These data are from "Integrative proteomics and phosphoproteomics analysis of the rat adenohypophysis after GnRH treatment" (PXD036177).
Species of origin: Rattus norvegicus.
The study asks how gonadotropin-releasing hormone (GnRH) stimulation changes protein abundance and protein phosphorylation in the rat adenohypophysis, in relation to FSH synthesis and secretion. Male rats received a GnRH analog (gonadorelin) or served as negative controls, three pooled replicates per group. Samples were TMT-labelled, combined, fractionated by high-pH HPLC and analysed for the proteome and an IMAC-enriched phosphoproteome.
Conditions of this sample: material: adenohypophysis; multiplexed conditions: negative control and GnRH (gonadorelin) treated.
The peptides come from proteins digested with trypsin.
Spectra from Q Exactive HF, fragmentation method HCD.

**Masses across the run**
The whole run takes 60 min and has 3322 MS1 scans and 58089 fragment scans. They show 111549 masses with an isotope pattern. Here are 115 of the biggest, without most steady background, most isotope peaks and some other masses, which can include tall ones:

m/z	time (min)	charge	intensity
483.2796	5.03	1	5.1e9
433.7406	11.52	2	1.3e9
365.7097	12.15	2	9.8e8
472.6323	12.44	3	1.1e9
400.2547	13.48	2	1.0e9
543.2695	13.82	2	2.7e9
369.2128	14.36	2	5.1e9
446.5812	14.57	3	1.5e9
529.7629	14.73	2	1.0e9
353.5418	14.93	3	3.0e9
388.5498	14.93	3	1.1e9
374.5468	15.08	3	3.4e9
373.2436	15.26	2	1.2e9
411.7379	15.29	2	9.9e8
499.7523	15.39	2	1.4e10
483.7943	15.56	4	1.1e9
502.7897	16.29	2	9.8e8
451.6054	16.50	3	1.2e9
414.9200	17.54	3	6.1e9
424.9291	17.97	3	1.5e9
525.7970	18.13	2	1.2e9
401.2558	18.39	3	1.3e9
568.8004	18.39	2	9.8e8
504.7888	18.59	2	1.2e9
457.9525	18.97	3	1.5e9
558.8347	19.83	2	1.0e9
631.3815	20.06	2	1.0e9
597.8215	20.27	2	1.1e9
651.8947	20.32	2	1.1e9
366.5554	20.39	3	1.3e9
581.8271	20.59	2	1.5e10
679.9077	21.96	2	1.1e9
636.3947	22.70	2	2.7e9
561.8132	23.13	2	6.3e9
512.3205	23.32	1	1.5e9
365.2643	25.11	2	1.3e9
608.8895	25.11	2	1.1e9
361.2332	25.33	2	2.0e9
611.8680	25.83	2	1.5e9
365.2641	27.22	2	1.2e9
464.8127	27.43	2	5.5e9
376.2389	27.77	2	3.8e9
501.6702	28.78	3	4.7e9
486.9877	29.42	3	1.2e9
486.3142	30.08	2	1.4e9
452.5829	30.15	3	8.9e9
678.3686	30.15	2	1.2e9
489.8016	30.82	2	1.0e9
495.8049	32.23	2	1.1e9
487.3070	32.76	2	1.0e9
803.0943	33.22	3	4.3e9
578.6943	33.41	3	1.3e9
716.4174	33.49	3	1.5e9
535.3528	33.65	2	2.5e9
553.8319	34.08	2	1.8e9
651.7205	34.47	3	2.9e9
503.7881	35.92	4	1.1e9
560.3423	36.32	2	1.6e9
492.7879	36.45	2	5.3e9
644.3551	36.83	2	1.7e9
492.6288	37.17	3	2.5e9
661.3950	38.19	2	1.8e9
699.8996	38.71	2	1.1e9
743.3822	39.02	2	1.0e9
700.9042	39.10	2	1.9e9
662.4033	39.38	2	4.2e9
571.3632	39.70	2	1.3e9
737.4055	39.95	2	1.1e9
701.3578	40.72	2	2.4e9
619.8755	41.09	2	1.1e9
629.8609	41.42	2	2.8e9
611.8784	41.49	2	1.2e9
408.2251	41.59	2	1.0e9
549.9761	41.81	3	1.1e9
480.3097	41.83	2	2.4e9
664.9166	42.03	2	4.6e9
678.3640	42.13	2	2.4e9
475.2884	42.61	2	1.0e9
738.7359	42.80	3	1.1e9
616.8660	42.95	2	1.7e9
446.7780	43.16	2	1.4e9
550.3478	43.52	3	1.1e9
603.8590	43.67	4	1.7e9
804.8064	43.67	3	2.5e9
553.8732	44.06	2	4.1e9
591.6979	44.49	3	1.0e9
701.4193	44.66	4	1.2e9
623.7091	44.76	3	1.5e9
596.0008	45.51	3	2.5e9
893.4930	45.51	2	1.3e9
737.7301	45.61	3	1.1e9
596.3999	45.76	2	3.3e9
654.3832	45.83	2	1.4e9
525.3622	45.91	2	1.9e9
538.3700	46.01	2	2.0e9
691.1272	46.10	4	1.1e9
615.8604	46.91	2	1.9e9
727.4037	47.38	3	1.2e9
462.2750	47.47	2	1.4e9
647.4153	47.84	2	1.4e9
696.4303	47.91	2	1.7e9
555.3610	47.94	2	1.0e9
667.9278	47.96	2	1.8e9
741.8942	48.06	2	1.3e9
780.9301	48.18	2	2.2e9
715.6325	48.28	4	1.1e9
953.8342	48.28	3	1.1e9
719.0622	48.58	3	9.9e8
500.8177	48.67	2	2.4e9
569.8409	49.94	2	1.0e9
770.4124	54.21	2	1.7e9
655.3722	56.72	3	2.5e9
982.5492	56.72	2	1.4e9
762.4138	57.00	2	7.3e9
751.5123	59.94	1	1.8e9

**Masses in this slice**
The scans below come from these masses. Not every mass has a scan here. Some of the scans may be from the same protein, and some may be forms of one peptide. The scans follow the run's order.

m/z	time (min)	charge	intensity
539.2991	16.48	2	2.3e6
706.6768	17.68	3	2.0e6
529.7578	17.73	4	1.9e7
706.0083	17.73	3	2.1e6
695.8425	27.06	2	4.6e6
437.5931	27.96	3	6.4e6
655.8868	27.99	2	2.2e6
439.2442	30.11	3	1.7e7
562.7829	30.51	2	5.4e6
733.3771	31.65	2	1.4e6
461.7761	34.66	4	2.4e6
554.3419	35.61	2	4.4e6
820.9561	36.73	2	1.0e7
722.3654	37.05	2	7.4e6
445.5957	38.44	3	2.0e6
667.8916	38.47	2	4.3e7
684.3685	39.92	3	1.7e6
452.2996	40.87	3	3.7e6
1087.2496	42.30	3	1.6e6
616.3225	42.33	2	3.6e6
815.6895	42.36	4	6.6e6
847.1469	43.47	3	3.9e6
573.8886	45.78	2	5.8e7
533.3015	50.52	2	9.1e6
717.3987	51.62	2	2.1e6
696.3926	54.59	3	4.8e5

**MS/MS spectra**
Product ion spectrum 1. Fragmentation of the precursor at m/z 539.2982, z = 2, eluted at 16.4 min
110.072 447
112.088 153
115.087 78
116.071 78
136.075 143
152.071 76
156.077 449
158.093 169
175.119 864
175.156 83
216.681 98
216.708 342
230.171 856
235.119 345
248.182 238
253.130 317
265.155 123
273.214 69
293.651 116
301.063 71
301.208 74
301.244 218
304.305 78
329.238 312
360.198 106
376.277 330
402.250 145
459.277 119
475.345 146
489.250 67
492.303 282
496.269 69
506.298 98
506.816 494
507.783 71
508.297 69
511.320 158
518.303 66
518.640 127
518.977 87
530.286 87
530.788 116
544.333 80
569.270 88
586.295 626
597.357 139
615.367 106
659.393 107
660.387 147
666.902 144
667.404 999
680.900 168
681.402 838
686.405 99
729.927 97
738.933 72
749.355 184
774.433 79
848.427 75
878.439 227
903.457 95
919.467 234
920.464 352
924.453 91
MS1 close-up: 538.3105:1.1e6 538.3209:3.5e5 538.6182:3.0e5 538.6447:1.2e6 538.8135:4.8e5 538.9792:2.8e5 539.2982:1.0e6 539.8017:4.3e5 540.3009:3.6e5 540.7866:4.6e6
What each peak is:
175.12: y1
586.30: y5
293.65: y5^2
749.36: y6
329.24: b1
492.30: b2
660.39: b4
774.43: b5
158.09: y1-NH3
569.27: y5-NH3
301.24: a1
530.79: parent-NH3^2
112.09: imm(R-NH3)
136.08: imm(Y)
230.17: whole tag
Suggested sequence: (tmt)-VYPANER [0.99]
Protein: RAB GTPase activating protein 1-like (Rabgap1l, A0A8I6AXS5)

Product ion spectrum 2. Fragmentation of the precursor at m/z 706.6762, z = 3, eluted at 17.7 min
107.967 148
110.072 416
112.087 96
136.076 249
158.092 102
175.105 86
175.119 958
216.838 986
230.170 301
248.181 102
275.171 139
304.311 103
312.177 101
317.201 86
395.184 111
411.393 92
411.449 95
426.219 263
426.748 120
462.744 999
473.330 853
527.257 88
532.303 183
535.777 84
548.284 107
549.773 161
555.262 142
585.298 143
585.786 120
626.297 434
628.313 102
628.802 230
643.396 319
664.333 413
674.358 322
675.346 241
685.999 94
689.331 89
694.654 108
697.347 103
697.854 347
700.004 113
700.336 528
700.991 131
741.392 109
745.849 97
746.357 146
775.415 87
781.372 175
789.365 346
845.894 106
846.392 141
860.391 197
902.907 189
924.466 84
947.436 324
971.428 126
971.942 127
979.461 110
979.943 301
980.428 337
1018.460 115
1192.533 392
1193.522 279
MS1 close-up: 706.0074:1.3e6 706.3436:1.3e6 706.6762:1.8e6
What each peak is:
175.12: y1
312.18: y2
426.22: y3
555.26: y4
626.30: y5
789.37: y6
395.18: y6^2
860.39: y7
947.44: y8
1018.46: y9
1192.53: y11
275.17: b2^2
924.47: b5
462.74: b5^2
549.77: b7^2
585.30: b8^2
628.80: b9^2
664.33: b10^2
745.85: b11^2
781.37: b12^2
845.89: b13^2
902.91: b14^2
158.09: y1-NH3
532.30: b2-NH3
700.00: parent-H2O^3
700.34: parent-NH3^3
110.07: imm(H)
112.09: imm(R-NH3)
136.08: imm(Y)
230.17: whole tag
746.36: b11^2 iso1
846.39: b13^2 iso1
Suggested sequence: (tmt)-YRPYDSSASAYAENHR isolated at M+2 [0.99]
Protein: Protein transport protein sec16 (Sec16a, A0A8I5ZTA3)

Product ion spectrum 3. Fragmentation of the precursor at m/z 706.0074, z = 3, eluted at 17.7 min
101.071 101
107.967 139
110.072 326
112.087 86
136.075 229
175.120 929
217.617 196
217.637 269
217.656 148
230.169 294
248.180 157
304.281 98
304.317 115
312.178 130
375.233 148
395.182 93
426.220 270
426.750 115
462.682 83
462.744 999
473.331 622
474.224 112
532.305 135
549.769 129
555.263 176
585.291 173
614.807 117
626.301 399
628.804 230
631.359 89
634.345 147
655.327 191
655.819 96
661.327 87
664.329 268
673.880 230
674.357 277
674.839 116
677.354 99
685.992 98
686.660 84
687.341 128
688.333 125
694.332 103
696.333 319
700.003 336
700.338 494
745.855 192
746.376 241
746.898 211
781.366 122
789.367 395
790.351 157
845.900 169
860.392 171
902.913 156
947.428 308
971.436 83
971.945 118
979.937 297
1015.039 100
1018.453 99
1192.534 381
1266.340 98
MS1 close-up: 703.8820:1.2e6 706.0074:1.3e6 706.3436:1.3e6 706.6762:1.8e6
What each peak is:
175.12: y1
312.18: y2
426.22: y3
555.26: y4
626.30: y5
789.37: y6
395.18: y6^2
860.39: y7
947.43: y8
474.22: y8^2
1018.45: y9
1192.53: y11
462.74: b5^2
549.77: b7^2
585.29: b8^2
628.80: b9^2
664.33: b10^2
745.86: b11^2
781.37: b12^2
845.90: b13^2
902.91: b14^2
971.44: b15^2
532.31: b2-NH3
655.33: b10-H2O^2
655.82: b10-NH3^2
700.00: parent-H2O^3
700.34: parent-NH3^3
110.07: imm(H)
112.09: imm(R-NH3)
136.08: imm(Y)
230.17: whole tag
971.95: b15^2 iso1
Suggested sequence: (tmt)-YRPYDSSASAYAENHR [0.99]
Protein: Protein transport protein sec16 (Sec16a, A0A8I5ZTA3)

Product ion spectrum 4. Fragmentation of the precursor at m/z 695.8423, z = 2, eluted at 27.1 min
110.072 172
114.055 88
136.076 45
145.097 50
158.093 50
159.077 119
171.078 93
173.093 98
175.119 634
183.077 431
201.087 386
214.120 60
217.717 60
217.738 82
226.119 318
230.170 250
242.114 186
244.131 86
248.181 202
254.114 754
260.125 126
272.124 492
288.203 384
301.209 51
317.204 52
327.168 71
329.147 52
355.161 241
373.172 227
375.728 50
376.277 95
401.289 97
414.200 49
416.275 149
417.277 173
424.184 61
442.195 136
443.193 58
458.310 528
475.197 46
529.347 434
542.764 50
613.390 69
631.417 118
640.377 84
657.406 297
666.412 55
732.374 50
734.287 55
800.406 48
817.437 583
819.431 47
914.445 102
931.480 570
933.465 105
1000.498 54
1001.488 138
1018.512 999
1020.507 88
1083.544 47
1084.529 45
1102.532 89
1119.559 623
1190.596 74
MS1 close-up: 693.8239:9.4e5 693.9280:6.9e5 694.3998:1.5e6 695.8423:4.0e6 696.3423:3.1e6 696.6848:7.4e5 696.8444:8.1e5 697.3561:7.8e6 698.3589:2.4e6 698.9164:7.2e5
What each peak is:
175.12: y1
288.20: y2
401.29: y3
458.31: y4
529.35: y5
657.41: y6
817.44: y7
931.48: y8
1018.51: y9
1119.56: y10
1190.60: y11
114.06: b1
201.09: b2
272.12: b3
373.17: b4
158.09: y1-NH3
640.38: y6-NH3
800.41: y7-NH3
914.45: y8-NH3
1000.50: y9-H2O
1001.49: y9-NH3
1102.53: y10-NH3
183.08: b2-H2O
254.11: b3-H2O
355.16: b4-H2O
442.20: b5-H2O
173.09: a2
244.13: a3
159.08: int. SA
242.11: int. SAT-H2O
260.13: int. SAT
Suggested sequence: (ac)-ASATSNC(cam)QAGLLR [0.99]
Protein: 5'-deoxynucleotidase HDDC2 (Hddc2, A0ABK0L4Q4)

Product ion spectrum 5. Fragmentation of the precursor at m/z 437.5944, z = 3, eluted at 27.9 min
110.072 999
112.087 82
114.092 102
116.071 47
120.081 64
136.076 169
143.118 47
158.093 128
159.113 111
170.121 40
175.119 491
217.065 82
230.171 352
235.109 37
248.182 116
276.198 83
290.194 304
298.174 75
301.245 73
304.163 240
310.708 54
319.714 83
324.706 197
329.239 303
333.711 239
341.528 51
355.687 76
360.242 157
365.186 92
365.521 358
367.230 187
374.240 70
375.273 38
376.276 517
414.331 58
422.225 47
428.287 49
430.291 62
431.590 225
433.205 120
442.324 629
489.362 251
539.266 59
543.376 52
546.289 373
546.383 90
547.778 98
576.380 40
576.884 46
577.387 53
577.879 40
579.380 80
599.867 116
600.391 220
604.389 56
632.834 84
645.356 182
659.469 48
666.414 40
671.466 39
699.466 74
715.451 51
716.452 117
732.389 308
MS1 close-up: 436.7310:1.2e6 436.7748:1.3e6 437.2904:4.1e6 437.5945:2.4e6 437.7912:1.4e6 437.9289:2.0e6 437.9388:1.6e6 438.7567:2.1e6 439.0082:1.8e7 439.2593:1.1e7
What each peak is:
175.12: y1
304.16: y2
433.21: y3
546.29: y4
645.36: y5
732.39: y6
329.24: b1
442.32: b2
579.38: b3
290.19: b3^2
666.41: b4
333.71: b4^2
158.09: y1-NH3
324.71: b4-H2O^2
374.24: b5-H2O^2
301.25: a1
414.33: a2
431.59: parent-H2O^3
110.07: imm(H)
112.09: imm(R-NH3)
230.17: whole tag
Suggested sequence: (tmt)-VIHSVLEER [0.99]
Protein: DNA 3'-5' helicase (Wrn, A0ABK0KWG5)

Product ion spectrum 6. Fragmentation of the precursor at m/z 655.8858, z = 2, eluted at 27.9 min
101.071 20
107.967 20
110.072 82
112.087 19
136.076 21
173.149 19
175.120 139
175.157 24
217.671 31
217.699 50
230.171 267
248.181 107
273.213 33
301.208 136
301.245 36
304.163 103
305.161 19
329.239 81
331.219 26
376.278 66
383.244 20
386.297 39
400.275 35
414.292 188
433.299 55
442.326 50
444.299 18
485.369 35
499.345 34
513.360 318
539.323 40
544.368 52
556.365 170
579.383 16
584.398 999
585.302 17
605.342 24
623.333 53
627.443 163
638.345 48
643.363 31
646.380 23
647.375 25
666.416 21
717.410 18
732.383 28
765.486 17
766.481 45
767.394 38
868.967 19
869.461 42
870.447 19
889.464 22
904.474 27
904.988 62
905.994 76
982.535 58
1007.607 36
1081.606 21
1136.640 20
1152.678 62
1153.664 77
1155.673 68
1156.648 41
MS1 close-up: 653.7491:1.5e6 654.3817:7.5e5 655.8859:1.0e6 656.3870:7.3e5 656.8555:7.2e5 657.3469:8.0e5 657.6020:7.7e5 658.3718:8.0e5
Same neutral mass as scan 5, in a different charge state and at about the same time. Recurring here: that scan's b1, b2, b3, b4, y1 and y2.
What each peak is:
175.12: y1
304.16: y2
982.54: y8
329.24: b1
442.33: b2
579.38: b3
666.42: b4
765.49: b5
383.24: b5^2
1007.61: b7
301.25: a1
647.38: parent-NH3^2
110.07: imm(H)
112.09: imm(R-NH3)
230.17: whole tag
Suggested sequence: (tmt)-VIHSVLEER [0.99]
Protein: DNA 3'-5' helicase (Wrn, A0ABK0KWG5)

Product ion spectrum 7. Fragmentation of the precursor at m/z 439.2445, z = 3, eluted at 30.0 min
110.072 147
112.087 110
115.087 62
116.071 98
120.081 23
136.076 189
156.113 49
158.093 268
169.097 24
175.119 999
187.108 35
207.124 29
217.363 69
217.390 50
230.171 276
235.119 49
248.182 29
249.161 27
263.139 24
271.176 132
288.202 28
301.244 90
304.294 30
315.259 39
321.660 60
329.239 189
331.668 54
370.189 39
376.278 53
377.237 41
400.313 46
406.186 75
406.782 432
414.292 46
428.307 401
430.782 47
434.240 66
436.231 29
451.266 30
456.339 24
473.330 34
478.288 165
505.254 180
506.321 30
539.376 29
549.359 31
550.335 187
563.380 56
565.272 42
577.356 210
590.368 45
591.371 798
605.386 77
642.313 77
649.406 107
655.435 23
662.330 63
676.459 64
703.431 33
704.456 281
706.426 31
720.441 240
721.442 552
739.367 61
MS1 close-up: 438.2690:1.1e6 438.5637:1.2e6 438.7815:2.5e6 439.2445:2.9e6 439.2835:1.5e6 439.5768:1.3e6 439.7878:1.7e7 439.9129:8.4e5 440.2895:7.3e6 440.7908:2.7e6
What each peak is:
175.12: y1
406.19: y3
505.25: y4
642.31: y5
321.66: y5^2
739.37: y6
370.19: y6^2
377.24: b1
478.29: b2
577.36: b3
158.09: y1-NH3
549.36: a3
110.07: imm(H)
112.09: imm(R-NH3)
120.08: imm(F)
230.17: whole tag
Suggested sequence: (tmt)-FTVPHVC(cam)AR [0.99]
Protein: Protein transport protein sec16 (Sec16a, A0A8I5ZTA3)

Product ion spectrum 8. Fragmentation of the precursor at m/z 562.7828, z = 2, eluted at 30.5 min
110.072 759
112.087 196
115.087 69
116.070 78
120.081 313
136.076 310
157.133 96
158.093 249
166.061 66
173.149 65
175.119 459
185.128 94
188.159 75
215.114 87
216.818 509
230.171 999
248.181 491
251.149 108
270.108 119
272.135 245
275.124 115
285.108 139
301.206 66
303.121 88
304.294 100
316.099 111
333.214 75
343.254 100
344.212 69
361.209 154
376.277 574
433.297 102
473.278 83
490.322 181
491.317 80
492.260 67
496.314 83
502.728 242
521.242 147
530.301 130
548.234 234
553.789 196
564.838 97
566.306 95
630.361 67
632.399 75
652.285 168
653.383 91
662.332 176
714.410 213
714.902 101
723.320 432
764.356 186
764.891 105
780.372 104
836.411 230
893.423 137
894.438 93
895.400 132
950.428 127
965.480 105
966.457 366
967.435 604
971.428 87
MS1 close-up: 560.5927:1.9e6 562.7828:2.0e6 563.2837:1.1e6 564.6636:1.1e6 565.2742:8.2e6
What each peak is:
175.12: y1
473.28: y5
764.36: y7
361.21: b1
521.24: b2
652.29: b3
723.32: b4
836.41: b5
893.42: b6
950.43: b7
158.09: y1-NH3
215.11: y2-NH3
272.14: y3-NH3
333.21: a1
112.09: imm(R-NH3)
230.17: whole tag
Suggested sequence: (tmt)-MC(cam)MALGGR [0.99]
Protein: Mitochondrial inner membrane m-AAA protease component paraplegin (Spg7, Q7TT47)

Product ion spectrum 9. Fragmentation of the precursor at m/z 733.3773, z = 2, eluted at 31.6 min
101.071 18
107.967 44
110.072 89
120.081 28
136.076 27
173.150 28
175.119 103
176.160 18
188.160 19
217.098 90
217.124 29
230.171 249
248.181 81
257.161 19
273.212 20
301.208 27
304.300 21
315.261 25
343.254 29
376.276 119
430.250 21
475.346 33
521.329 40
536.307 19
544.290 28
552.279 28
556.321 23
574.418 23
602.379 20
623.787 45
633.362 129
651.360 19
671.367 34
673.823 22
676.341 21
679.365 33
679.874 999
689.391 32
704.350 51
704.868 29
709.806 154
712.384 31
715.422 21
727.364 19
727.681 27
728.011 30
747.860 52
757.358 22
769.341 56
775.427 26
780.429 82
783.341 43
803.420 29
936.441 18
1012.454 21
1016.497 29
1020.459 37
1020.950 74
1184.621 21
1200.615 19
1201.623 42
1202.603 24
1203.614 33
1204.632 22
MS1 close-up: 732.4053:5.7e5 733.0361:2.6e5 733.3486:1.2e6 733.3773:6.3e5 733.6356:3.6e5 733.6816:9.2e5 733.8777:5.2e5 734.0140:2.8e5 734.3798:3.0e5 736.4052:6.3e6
What each peak is: no assignments
Suggested sequence: unidentified

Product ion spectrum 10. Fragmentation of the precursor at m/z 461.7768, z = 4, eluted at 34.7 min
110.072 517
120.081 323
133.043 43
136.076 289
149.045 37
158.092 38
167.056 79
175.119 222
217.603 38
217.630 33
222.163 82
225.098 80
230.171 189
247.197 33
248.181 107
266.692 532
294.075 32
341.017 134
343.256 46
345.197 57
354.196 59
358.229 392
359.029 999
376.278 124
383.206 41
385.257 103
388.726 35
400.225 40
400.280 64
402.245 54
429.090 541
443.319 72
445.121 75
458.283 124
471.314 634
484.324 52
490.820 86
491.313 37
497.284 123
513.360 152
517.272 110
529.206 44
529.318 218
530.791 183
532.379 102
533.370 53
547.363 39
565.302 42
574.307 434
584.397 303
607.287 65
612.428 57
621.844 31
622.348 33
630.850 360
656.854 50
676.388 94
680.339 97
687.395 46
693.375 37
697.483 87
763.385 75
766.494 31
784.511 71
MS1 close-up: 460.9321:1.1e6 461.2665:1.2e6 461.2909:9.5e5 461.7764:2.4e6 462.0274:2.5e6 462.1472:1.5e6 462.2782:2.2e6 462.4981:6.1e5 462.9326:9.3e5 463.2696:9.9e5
What each peak is:
175.12: y1
532.38: y2
266.69: y2^2
388.73: y4^2
530.79: y6^2
354.20: y6^3
574.31: y7^2
383.21: y7^3
630.85: y8^2
687.40: y9^2
358.23: b1
471.31: b2
584.40: b3
697.48: b4
784.51: b5
656.85: b9^2
158.09: y1-NH3
565.30: y7-H2O^2
621.84: y8-H2O^2
766.49: b5-H2O
443.32: a2
225.10: int. SH
529.21: int. HFED
110.07: imm(H)
120.08: imm(F)
230.17: whole tag
622.35: y8-H2O^2 iso1
Suggested sequence: (tmt)-QIILSHFEDK(tmt)R [0.99]
Protein: DNA 3'-5' helicase (Wrn, A0ABK0KWG5)

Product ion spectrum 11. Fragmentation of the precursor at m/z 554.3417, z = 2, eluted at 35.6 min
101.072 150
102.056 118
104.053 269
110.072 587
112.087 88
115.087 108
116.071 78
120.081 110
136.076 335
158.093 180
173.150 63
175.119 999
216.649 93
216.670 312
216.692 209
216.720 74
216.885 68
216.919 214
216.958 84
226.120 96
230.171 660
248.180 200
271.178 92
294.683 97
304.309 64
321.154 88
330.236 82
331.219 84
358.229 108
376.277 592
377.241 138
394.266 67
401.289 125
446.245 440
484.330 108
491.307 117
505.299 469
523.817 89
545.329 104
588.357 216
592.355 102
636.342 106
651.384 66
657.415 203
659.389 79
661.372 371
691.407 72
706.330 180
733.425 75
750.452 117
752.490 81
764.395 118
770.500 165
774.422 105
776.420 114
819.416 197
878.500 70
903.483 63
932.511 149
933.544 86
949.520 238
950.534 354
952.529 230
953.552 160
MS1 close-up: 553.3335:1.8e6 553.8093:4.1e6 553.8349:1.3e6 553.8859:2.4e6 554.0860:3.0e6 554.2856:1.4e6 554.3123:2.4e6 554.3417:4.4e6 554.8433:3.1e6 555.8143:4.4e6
What each peak is:
175.12: y1
651.38: y5
750.45: y6
358.23: b1
657.42: b4
770.50: b5
158.09: y1-NH3
321.15: y2-NH3
733.43: y6-NH3
752.49: b5-H2O
330.24: a1
101.07: imm(Q)
112.09: imm(R-NH3)
136.08: imm(Y)
230.17: whole tag
Suggested sequence: (tmt)-QVLSLYR [0.99]
Protein: Succinate dehydrogenase assembly factor 1, mitochondrial (Sdhaf1, B0K036)
Probably mixed in: (tmt)-TDMELLR (2+, m/z 553.81): y3 401.29, b2 446.25, y5 661.37, b4 706.33, b5 819.42

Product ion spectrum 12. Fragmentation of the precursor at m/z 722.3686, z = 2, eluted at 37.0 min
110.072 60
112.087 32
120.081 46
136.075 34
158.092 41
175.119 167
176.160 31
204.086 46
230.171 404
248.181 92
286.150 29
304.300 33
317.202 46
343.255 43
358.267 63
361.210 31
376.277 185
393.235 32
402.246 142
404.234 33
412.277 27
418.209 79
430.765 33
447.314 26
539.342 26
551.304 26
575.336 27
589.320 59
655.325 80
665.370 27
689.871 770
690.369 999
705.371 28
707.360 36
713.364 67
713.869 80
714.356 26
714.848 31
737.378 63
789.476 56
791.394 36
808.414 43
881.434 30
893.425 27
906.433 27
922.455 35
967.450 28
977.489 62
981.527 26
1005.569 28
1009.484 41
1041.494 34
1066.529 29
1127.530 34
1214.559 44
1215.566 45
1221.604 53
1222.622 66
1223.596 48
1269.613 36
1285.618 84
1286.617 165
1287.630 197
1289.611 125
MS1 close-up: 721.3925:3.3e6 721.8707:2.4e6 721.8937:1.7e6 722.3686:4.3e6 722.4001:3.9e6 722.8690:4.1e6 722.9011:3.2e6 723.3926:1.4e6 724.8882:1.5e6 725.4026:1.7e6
What each peak is:
175.12: y1
707.36: y6
893.43: y7
1127.53: y9
317.20: b1
404.23: b2
551.30: b3
737.38: b4
808.41: b5
922.46: b6
1009.48: b7
1269.61: b9
158.09: y1-NH3
418.21: y3-NH3
713.36: parent-H2O^2
112.09: imm(R-NH3)
120.08: imm(F)
136.08: imm(Y)
230.17: whole tag
713.87: parent-H2O^2 iso1
Suggested sequence: (tmt)-SSFWANSPYR [0.99]
Protein: Protein transport protein sec16 (Sec16a, A0A8I5ZTA3)

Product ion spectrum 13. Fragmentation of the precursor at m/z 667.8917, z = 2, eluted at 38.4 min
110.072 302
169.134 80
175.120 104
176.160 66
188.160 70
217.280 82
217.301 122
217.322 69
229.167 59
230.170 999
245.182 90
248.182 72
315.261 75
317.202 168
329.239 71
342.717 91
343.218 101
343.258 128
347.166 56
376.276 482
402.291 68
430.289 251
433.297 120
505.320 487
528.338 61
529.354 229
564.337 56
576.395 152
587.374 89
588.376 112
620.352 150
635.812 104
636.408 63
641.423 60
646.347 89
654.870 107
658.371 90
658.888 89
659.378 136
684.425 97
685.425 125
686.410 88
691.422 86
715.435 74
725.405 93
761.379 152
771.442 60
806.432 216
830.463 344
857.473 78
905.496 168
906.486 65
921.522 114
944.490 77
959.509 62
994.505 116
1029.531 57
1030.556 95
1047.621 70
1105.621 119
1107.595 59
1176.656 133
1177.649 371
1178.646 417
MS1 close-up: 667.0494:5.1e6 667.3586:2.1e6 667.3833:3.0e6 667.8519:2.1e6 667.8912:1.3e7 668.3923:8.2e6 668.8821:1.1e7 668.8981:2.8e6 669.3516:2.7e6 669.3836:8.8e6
What each peak is:
376.28: y1
505.32: y2
620.35: y3
806.43: y4
905.50: y5
317.20: b1
430.29: b2
529.35: b3
715.44: b4
830.46: b5
959.51: b6
402.29: a2
658.89: parent-H2O^2
659.38: parent-NH3^2
230.17: whole tag
Suggested sequence: (tmt)-SIVWDEK(tmt) [0.99]
Protein: Protein transport protein sec16 (Sec16a, A0A8I5ZTA3)
Probably mixed in: (tmt)-LGMDDLSK(tmt) (2+, m/z 668.88): y3 576.40, b4 646.35, y4 691.42, y7 994.51

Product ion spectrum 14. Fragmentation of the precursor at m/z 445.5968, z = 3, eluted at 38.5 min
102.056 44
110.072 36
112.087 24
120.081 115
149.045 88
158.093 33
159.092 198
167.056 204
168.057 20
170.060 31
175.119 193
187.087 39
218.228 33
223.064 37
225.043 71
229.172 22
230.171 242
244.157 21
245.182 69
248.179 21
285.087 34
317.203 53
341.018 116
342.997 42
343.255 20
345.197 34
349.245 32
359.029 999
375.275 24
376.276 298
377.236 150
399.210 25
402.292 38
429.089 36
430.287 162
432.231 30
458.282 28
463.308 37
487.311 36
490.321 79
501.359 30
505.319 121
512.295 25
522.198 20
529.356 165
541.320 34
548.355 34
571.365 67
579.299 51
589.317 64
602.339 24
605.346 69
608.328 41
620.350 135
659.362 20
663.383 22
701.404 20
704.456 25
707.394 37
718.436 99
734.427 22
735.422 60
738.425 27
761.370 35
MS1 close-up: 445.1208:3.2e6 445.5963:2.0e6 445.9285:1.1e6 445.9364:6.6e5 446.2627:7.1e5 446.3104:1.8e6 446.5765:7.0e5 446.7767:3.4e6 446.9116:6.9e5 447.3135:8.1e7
Same neutral mass as scan 13, at another charge and at about the same time. Shared peaks include that scan's b1, b2, b3, y1, y2 and y3.
What each peak is:
376.28: y1
505.32: y2
620.35: y3
317.20: b1
430.29: b2
529.36: b3
487.31: y2-H2O
244.16: y2-H2O^2
602.34: y3-H2O
402.29: a2
501.36: a3
102.06: imm(E)
159.09: imm(W)
230.17: whole tag
Suggested sequence: (tmt)-SIVWDEK(tmt) [0.99]
Protein: Protein transport protein sec16 (Sec16a, A0A8I5ZTA3)
Probably mixed in: (tmt)-DSFPFLSHR (3+, m/z 445.57): y1 175.12, y3 399.21, b2 432.23, y4 512.30, b3 579.30, y5 659.36

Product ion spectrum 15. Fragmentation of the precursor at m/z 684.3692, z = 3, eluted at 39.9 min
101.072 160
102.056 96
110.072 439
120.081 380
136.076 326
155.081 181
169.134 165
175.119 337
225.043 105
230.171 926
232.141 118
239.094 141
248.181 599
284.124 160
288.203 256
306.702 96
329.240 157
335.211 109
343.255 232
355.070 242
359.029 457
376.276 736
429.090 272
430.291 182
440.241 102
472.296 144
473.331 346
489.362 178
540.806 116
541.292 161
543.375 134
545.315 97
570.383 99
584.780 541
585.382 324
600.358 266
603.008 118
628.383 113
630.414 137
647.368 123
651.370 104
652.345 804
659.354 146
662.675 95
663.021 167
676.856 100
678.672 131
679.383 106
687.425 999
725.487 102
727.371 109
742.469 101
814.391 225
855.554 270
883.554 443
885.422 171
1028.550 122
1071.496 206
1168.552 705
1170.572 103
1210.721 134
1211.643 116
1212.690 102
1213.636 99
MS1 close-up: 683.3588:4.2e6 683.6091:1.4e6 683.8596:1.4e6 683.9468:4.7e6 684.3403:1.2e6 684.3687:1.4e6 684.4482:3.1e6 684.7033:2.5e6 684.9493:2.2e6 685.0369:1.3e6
What each peak is:
175.12: y1
440.24: y3
541.29: y4
727.37: y5
814.39: y6
885.42: y7
1071.50: y9
1168.55: y10
584.78: y10^2
430.29: b2
543.38: b3
630.41: b4
687.43: b5
883.55: b7
855.55: a7
284.12: int. PGE
101.07: imm(Q)
102.06: imm(E)
110.07: imm(H)
230.17: whole tag
Suggested sequence: (tmt)-SLLSGPVPGEASWTHQR [0.98]
Protein: WD repeat-containing protein 91 (Wdr91, B2RYI0)

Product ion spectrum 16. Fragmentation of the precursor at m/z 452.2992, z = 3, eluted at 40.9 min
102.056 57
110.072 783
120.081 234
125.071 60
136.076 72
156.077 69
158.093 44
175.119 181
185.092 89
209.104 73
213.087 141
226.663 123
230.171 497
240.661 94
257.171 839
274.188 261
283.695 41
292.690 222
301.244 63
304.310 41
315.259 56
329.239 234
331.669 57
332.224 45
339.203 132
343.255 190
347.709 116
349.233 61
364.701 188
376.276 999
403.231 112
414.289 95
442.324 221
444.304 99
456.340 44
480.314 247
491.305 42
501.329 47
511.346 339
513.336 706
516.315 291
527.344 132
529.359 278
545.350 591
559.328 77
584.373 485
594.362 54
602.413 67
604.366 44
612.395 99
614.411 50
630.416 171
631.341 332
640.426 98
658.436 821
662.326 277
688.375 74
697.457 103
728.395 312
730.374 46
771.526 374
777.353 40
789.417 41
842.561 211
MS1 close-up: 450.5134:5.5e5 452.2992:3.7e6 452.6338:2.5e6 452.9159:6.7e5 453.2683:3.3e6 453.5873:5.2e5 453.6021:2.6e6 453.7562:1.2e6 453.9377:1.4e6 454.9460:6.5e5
What each peak is:
376.28: y1
513.34: y2
257.17: y2^2
584.37: y3
292.69: y3^2
697.46: y4
349.23: y4^2
343.26: b1
444.30: b2
545.35: b3
658.44: b4
771.53: b5
842.56: b6
527.34: b3-H2O
640.43: b4-H2O
315.26: a1
209.10: int. AH
110.07: imm(H)
230.17: whole tag
Suggested sequence: (tmt)-LTTLLAHK(tmt) [0.99]
Protein: WD repeat-containing protein 91 (Wdr91, B2RYI0)
Probably mixed in: (tmt)-VLSTPDLEVR (3+, m/z 453.27): y1 175.12, y2 274.19, y3 403.23, b2 442.32, y4 516.32, b3 529.36, y5 631.34, y6 728.40

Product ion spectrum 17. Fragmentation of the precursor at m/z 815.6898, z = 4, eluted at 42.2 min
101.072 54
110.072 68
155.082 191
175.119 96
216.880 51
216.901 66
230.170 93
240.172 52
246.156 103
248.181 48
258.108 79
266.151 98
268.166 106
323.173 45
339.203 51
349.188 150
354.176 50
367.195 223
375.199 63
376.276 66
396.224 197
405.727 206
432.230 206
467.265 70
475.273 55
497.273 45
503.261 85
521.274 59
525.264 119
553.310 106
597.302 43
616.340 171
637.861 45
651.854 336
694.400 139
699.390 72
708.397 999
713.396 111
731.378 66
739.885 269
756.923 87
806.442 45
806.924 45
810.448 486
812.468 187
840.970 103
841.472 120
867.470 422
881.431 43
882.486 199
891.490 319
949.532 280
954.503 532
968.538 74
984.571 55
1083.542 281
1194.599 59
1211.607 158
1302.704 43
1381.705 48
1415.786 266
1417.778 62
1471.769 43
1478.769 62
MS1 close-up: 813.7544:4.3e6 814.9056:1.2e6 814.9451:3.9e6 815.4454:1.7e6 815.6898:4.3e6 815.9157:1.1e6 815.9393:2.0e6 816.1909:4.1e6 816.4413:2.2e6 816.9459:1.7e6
What each peak is:
175.12: y1
246.16: y2
375.20: y3
503.26: y4
616.34: y5
713.40: y6
810.45: y7
405.73: y7^2
867.47: y8
954.50: y9
1083.54: y10
1211.61: y11
1381.71: y13
1478.77: y14
739.89: y14^2
432.23: b2
699.39: b5
812.47: b6
949.53: b7
475.27: b7^2
1302.70: b11
651.85: b11^2
1415.79: b12
708.40: b12^2
756.92: b13^2
840.97: b15^2
891.49: b16^2
968.54: b18^2
597.30: y11-H2O^2
731.38: y14-NH3^2
882.49: b16-H2O^2
155.08: int. PG
258.11: int. QE
266.15: int. PPA
268.17: int. PAV
339.20: int. PLQ
354.18: int. PGQA
396.22: int. PGLQ
467.27: int. PGQAL
521.27: int. PPATPG
525.26: int. PGLQE
101.07: imm(Q)
110.07: imm(H)
230.17: whole tag
841.47: b15^2 iso1
Suggested sequence: (tmt)-SDPAVLHPGQALPPATPGLQESGPPLQEAR [0.99]
Protein: Protein transport protein sec16 (Sec16a, A0A8I5ZTA3)

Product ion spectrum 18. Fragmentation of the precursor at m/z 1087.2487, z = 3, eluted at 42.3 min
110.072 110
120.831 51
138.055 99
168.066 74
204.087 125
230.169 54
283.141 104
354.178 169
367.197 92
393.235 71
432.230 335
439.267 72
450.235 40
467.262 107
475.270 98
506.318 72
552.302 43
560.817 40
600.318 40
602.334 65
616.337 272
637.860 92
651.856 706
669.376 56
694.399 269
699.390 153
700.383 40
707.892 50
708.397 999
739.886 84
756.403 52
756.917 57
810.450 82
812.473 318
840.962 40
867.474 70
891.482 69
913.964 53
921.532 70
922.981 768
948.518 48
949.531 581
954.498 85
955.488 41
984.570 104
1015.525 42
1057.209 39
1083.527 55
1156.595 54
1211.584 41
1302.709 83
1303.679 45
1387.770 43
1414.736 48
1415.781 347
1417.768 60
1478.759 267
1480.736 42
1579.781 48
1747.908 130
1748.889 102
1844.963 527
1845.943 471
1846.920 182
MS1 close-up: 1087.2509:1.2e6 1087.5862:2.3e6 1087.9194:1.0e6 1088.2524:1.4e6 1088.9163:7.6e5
Same neutral mass as scan 17, at another charge and at about the same time. The peaks in common include that scan's y5, y7, y8, y9, y10, y11, y14 and y14^2.
What each peak is:
616.34: y5
810.45: y7
867.47: y8
954.50: y9
1083.53: y10
1211.58: y11
1478.76: y14
739.89: y14^2
1579.78: y15
1747.91: y17
1844.96: y18
922.98: y18^2
1414.74: y28^2
432.23: b2
600.32: b4
699.39: b5
812.47: b6
949.53: b7
475.27: b7^2
552.30: b9^2
1302.71: b11
651.86: b11^2
1415.78: b12
708.40: b12^2
756.92: b13^2
840.96: b15^2
891.48: b16^2
913.96: y18-H2O^2
921.53: a7
283.14: int. PGQ
354.18: int. PGQA
367.20: int. PPAT
467.26: int. PGQAL
110.07: imm(H)
230.17: whole tag
Suggested sequence: (tmt)-SDPAVLHPGQALPPATPGLQESGPPLQEAR [0.99]
Protein: Protein transport protein sec16 (Sec16a, A0A8I5ZTA3)

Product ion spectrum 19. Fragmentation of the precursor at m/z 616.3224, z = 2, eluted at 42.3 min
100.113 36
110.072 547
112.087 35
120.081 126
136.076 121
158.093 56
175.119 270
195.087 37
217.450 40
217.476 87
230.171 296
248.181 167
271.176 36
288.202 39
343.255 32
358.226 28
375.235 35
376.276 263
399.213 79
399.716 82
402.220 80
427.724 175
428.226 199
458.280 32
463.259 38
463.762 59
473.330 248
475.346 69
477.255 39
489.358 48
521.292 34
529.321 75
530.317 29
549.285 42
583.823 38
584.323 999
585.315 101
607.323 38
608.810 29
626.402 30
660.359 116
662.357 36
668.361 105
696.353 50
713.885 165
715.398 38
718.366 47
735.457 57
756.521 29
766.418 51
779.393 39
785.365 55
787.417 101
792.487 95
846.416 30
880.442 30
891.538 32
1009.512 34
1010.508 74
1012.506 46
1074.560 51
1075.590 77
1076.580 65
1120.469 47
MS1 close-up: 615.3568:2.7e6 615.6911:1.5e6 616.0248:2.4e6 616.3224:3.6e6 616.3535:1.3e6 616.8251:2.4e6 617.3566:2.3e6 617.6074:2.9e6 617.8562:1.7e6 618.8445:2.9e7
What each peak is:
175.12: y1
288.20: y2
402.22: b2
549.29: b3
696.35: b4
158.09: y1-NH3
271.18: y2-NH3
766.42: y6-CH4SO
779.39: b5-CH4SO
880.44: b6-CH4SO
521.29: a3
668.36: a4
584.32: parent-CH4SO^2
112.09: imm(R-NH3)
120.08: imm(F)
230.17: whole tag
Suggested sequence: (tmt)-GDFFM(ox)TLR [0.90]
Protein: Vacuolar protein sorting-associated protein 16 homolog (Vps16, A6HQ90)

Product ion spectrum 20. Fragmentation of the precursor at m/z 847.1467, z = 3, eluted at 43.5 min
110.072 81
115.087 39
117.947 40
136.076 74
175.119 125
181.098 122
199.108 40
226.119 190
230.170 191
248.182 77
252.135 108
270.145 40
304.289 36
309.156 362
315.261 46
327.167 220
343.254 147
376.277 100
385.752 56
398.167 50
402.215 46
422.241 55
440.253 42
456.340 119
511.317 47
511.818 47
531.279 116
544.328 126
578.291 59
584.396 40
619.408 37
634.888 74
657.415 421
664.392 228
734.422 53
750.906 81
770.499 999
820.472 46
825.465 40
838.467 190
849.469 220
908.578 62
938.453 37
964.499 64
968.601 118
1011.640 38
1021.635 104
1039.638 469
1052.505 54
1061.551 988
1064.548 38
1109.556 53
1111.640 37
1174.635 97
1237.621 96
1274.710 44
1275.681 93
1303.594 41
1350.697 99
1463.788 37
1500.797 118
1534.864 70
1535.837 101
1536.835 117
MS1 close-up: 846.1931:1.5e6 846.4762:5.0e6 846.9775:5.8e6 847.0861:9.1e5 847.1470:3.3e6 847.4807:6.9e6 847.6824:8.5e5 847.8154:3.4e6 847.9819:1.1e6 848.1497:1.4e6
What each peak is:
175.12: y1
664.39: y6
849.47: y8
964.50: y9
1061.55: y10
531.28: y10^2
1174.64: y11
1275.68: y12
1500.80: y14
750.91: y14^2
544.33: b3
657.42: b4
770.50: b5
968.60: b7
1039.64: b8
1021.64: b8-H2O
1011.64: a8
181.10: int. PT-H2O
199.11: int. PT
226.12: int. PQ
252.14: int. PTA-H2O
270.15: int. PTA
309.16: int. PQT-H2O
327.17: int. PQT
398.17: int. PDGQ
440.25: int. PQTL
110.07: imm(H)
230.17: whole tag
Suggested sequence: (tmt)-SVQLLPTAPQTLPDGQPAHLAR [0.99]
Protein: Protein transport protein sec16 (Sec16a, A0A8I5ZTA3)

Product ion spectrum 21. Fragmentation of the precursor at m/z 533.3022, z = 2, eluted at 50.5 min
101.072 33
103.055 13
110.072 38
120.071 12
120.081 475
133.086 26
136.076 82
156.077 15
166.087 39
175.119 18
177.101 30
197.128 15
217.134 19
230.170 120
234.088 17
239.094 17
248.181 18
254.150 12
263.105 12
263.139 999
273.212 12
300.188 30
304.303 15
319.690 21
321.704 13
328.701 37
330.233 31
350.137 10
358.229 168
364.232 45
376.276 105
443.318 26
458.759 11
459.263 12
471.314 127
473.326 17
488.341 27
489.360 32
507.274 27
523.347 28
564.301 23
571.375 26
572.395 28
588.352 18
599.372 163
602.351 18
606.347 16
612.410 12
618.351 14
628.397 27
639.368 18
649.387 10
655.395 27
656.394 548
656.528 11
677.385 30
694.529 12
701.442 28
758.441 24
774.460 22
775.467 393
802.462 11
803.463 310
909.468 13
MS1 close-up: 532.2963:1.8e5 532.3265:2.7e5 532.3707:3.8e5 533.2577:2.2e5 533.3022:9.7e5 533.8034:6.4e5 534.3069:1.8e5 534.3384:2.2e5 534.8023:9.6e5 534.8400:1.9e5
What each peak is:
166.09: y1
263.14: y2
358.23: b1
471.31: b2
599.37: b3
656.39: b4
803.46: b5
639.37: b4-NH3
330.23: a1
443.32: a2
571.38: a3
628.40: a4
775.47: a5
101.07: imm(Q)
120.08: imm(F)
230.17: whole tag
Suggested sequence: (tmt)-QLQGFPF [0.98]
Protein: Small nuclear ribonucleoprotein polypeptide B2 (Snrpb2, A0ABK0KZ46)

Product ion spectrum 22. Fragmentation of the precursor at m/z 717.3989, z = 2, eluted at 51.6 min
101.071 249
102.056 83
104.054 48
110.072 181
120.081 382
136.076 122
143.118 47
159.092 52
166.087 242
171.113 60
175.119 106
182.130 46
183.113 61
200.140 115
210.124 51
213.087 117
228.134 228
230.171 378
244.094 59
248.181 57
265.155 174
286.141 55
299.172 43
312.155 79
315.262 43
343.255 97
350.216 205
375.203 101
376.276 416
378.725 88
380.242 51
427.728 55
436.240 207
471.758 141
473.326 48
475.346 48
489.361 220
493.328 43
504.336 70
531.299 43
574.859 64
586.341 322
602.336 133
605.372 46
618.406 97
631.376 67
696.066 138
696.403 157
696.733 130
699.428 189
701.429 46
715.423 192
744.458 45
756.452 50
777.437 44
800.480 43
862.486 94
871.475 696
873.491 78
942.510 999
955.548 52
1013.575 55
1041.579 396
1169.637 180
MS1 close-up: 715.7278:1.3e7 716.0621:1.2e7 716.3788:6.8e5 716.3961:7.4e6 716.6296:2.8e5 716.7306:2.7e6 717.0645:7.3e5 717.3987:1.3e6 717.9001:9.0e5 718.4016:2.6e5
What each peak is:
166.09: y1
265.16: y2
343.26: b1
586.34: b3
699.43: b4
756.45: b5
871.48: b6
942.51: b7
1041.58: b8
1169.64: b9
375.20: y3-H2O
315.26: a1
143.12: int. LG-CO
171.11: int. LG
200.14: int. NL-CO
228.13: int. NL
244.09: int. EN
286.14: int. LGD
299.17: int. AVQ
101.07: imm(Q)
102.06: imm(E)
120.08: imm(F)
230.17: whole tag
Suggested sequence: (tmt)-LENLGDAVQVF [0.99]
Protein: DNA 3'-5' helicase (Wrn, A0ABK0KWG5)

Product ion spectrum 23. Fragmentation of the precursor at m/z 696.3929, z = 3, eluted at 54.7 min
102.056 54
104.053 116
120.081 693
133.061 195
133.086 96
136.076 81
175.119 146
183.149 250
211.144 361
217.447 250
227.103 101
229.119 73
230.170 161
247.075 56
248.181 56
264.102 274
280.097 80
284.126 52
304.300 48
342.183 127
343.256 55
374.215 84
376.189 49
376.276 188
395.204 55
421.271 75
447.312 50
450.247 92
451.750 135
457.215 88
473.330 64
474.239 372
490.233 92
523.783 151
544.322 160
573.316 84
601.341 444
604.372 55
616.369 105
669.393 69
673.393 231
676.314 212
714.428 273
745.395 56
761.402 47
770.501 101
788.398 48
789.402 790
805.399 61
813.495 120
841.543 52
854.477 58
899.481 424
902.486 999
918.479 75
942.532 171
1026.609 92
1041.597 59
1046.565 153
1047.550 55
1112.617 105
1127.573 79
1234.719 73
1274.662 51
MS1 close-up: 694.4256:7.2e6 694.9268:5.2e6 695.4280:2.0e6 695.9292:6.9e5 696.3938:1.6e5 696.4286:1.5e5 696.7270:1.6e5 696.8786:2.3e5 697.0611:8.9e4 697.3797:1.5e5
What each peak is:
175.12: y1
374.22: y4
544.32: y6
601.34: y7
714.43: y8
813.50: y9
942.53: y10
1041.60: y11
343.26: b1
616.37: b4
673.39: b5
899.48: b7
1046.57: b8
1274.66: b10
284.13: int. GPE
376.19: int. EFV
102.06: imm(E)
104.05: imm(M)
120.08: imm(F)
230.17: whole tag
Suggested sequence: (tmt)-LAMAGPEFVEVIGGLGAAR [0.99]
Protein: Mitochondrial inner membrane m-AAA protease component paraplegin (Spg7, Q7TT47)

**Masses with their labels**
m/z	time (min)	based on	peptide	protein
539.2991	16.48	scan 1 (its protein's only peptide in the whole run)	(tmt)-VYPANER	Rabgap1l (rests on one peptide)
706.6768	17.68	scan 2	(tmt)-YRPYDSSASAYAENHR isolated at M+2	Sec16a
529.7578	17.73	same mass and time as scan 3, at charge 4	(tmt)-YRPYDSSASAYAENHR	Sec16a
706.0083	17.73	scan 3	(tmt)-YRPYDSSASAYAENHR	Sec16a
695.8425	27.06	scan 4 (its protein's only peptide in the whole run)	(ac)-ASATSNC(cam)QAGLLR	Hddc2 (rests on one peptide)
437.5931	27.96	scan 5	(tmt)-VIHSVLEER	Wrn
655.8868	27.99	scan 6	(tmt)-VIHSVLEER	Wrn
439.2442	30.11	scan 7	(tmt)-FTVPHVC(cam)AR	Sec16a
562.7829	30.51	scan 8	(tmt)-MC(cam)MALGGR	Spg7
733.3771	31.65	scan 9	no label	-
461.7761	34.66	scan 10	(tmt)-QIILSHFEDK(tmt)R	Wrn
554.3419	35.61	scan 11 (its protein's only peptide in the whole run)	(tmt)-QVLSLYR	Sdhaf1 (rests on one peptide)
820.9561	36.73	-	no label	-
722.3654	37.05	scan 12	(tmt)-SSFWANSPYR	Sec16a
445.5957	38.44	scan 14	(tmt)-SIVWDEK(tmt)	Sec16a
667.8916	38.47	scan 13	(tmt)-SIVWDEK(tmt)	Sec16a
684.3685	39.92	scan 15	(tmt)-SLLSGPVPGEASWTHQR	Wdr91
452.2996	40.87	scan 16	(tmt)-LTTLLAHK(tmt)	Wdr91
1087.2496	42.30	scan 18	(tmt)-SDPAVLHPGQALPPATPGLQESGPPLQEAR	Sec16a
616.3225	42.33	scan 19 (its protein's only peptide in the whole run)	(tmt)-GDFFM(ox)TLR	Vps16 (rests on one peptide)
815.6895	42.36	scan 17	(tmt)-SDPAVLHPGQALPPATPGLQESGPPLQEAR	Sec16a
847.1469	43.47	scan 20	(tmt)-SVQLLPTAPQTLPDGQPAHLAR	Sec16a
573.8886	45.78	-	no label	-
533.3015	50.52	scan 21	(tmt)-QLQGFPF	Snrpb2
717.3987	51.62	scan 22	(tmt)-LENLGDAVQVF	Wrn
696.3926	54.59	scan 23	(tmt)-LAMAGPEFVEVIGGLGAAR	Spg7

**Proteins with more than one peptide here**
- Scans 2, 3, 7, 12, 13, 14, 17, 18 and 20: 6 peptides of Protein transport protein sec16 (Sec16a, A0A8I5ZTA3). These scans cover residues 23-32, 1203-1218, 1448-1456, 1946-1967, 2001-2030 and 2138-2144 of its 2366 residues.
- Scans 5, 6, 10 and 22: 3 peptides of DNA 3'-5' helicase (Wrn, A0ABK0KWG5). These scans cover residues 282-292, 581-589 and 937-947 of its 1461 residues.
- Scans 8 and 23: 2 peptides of Mitochondrial inner membrane m-AAA protease component paraplegin (Spg7, Q7TT47). These scans cover residues 371-389 and 626-633 of its 781 residues.
- Scans 15 and 16: 2 peptides of WD repeat-containing protein 91 (Wdr91, B2RYI0). These scans cover residues 313-329 and 739-746 of its 747 residues.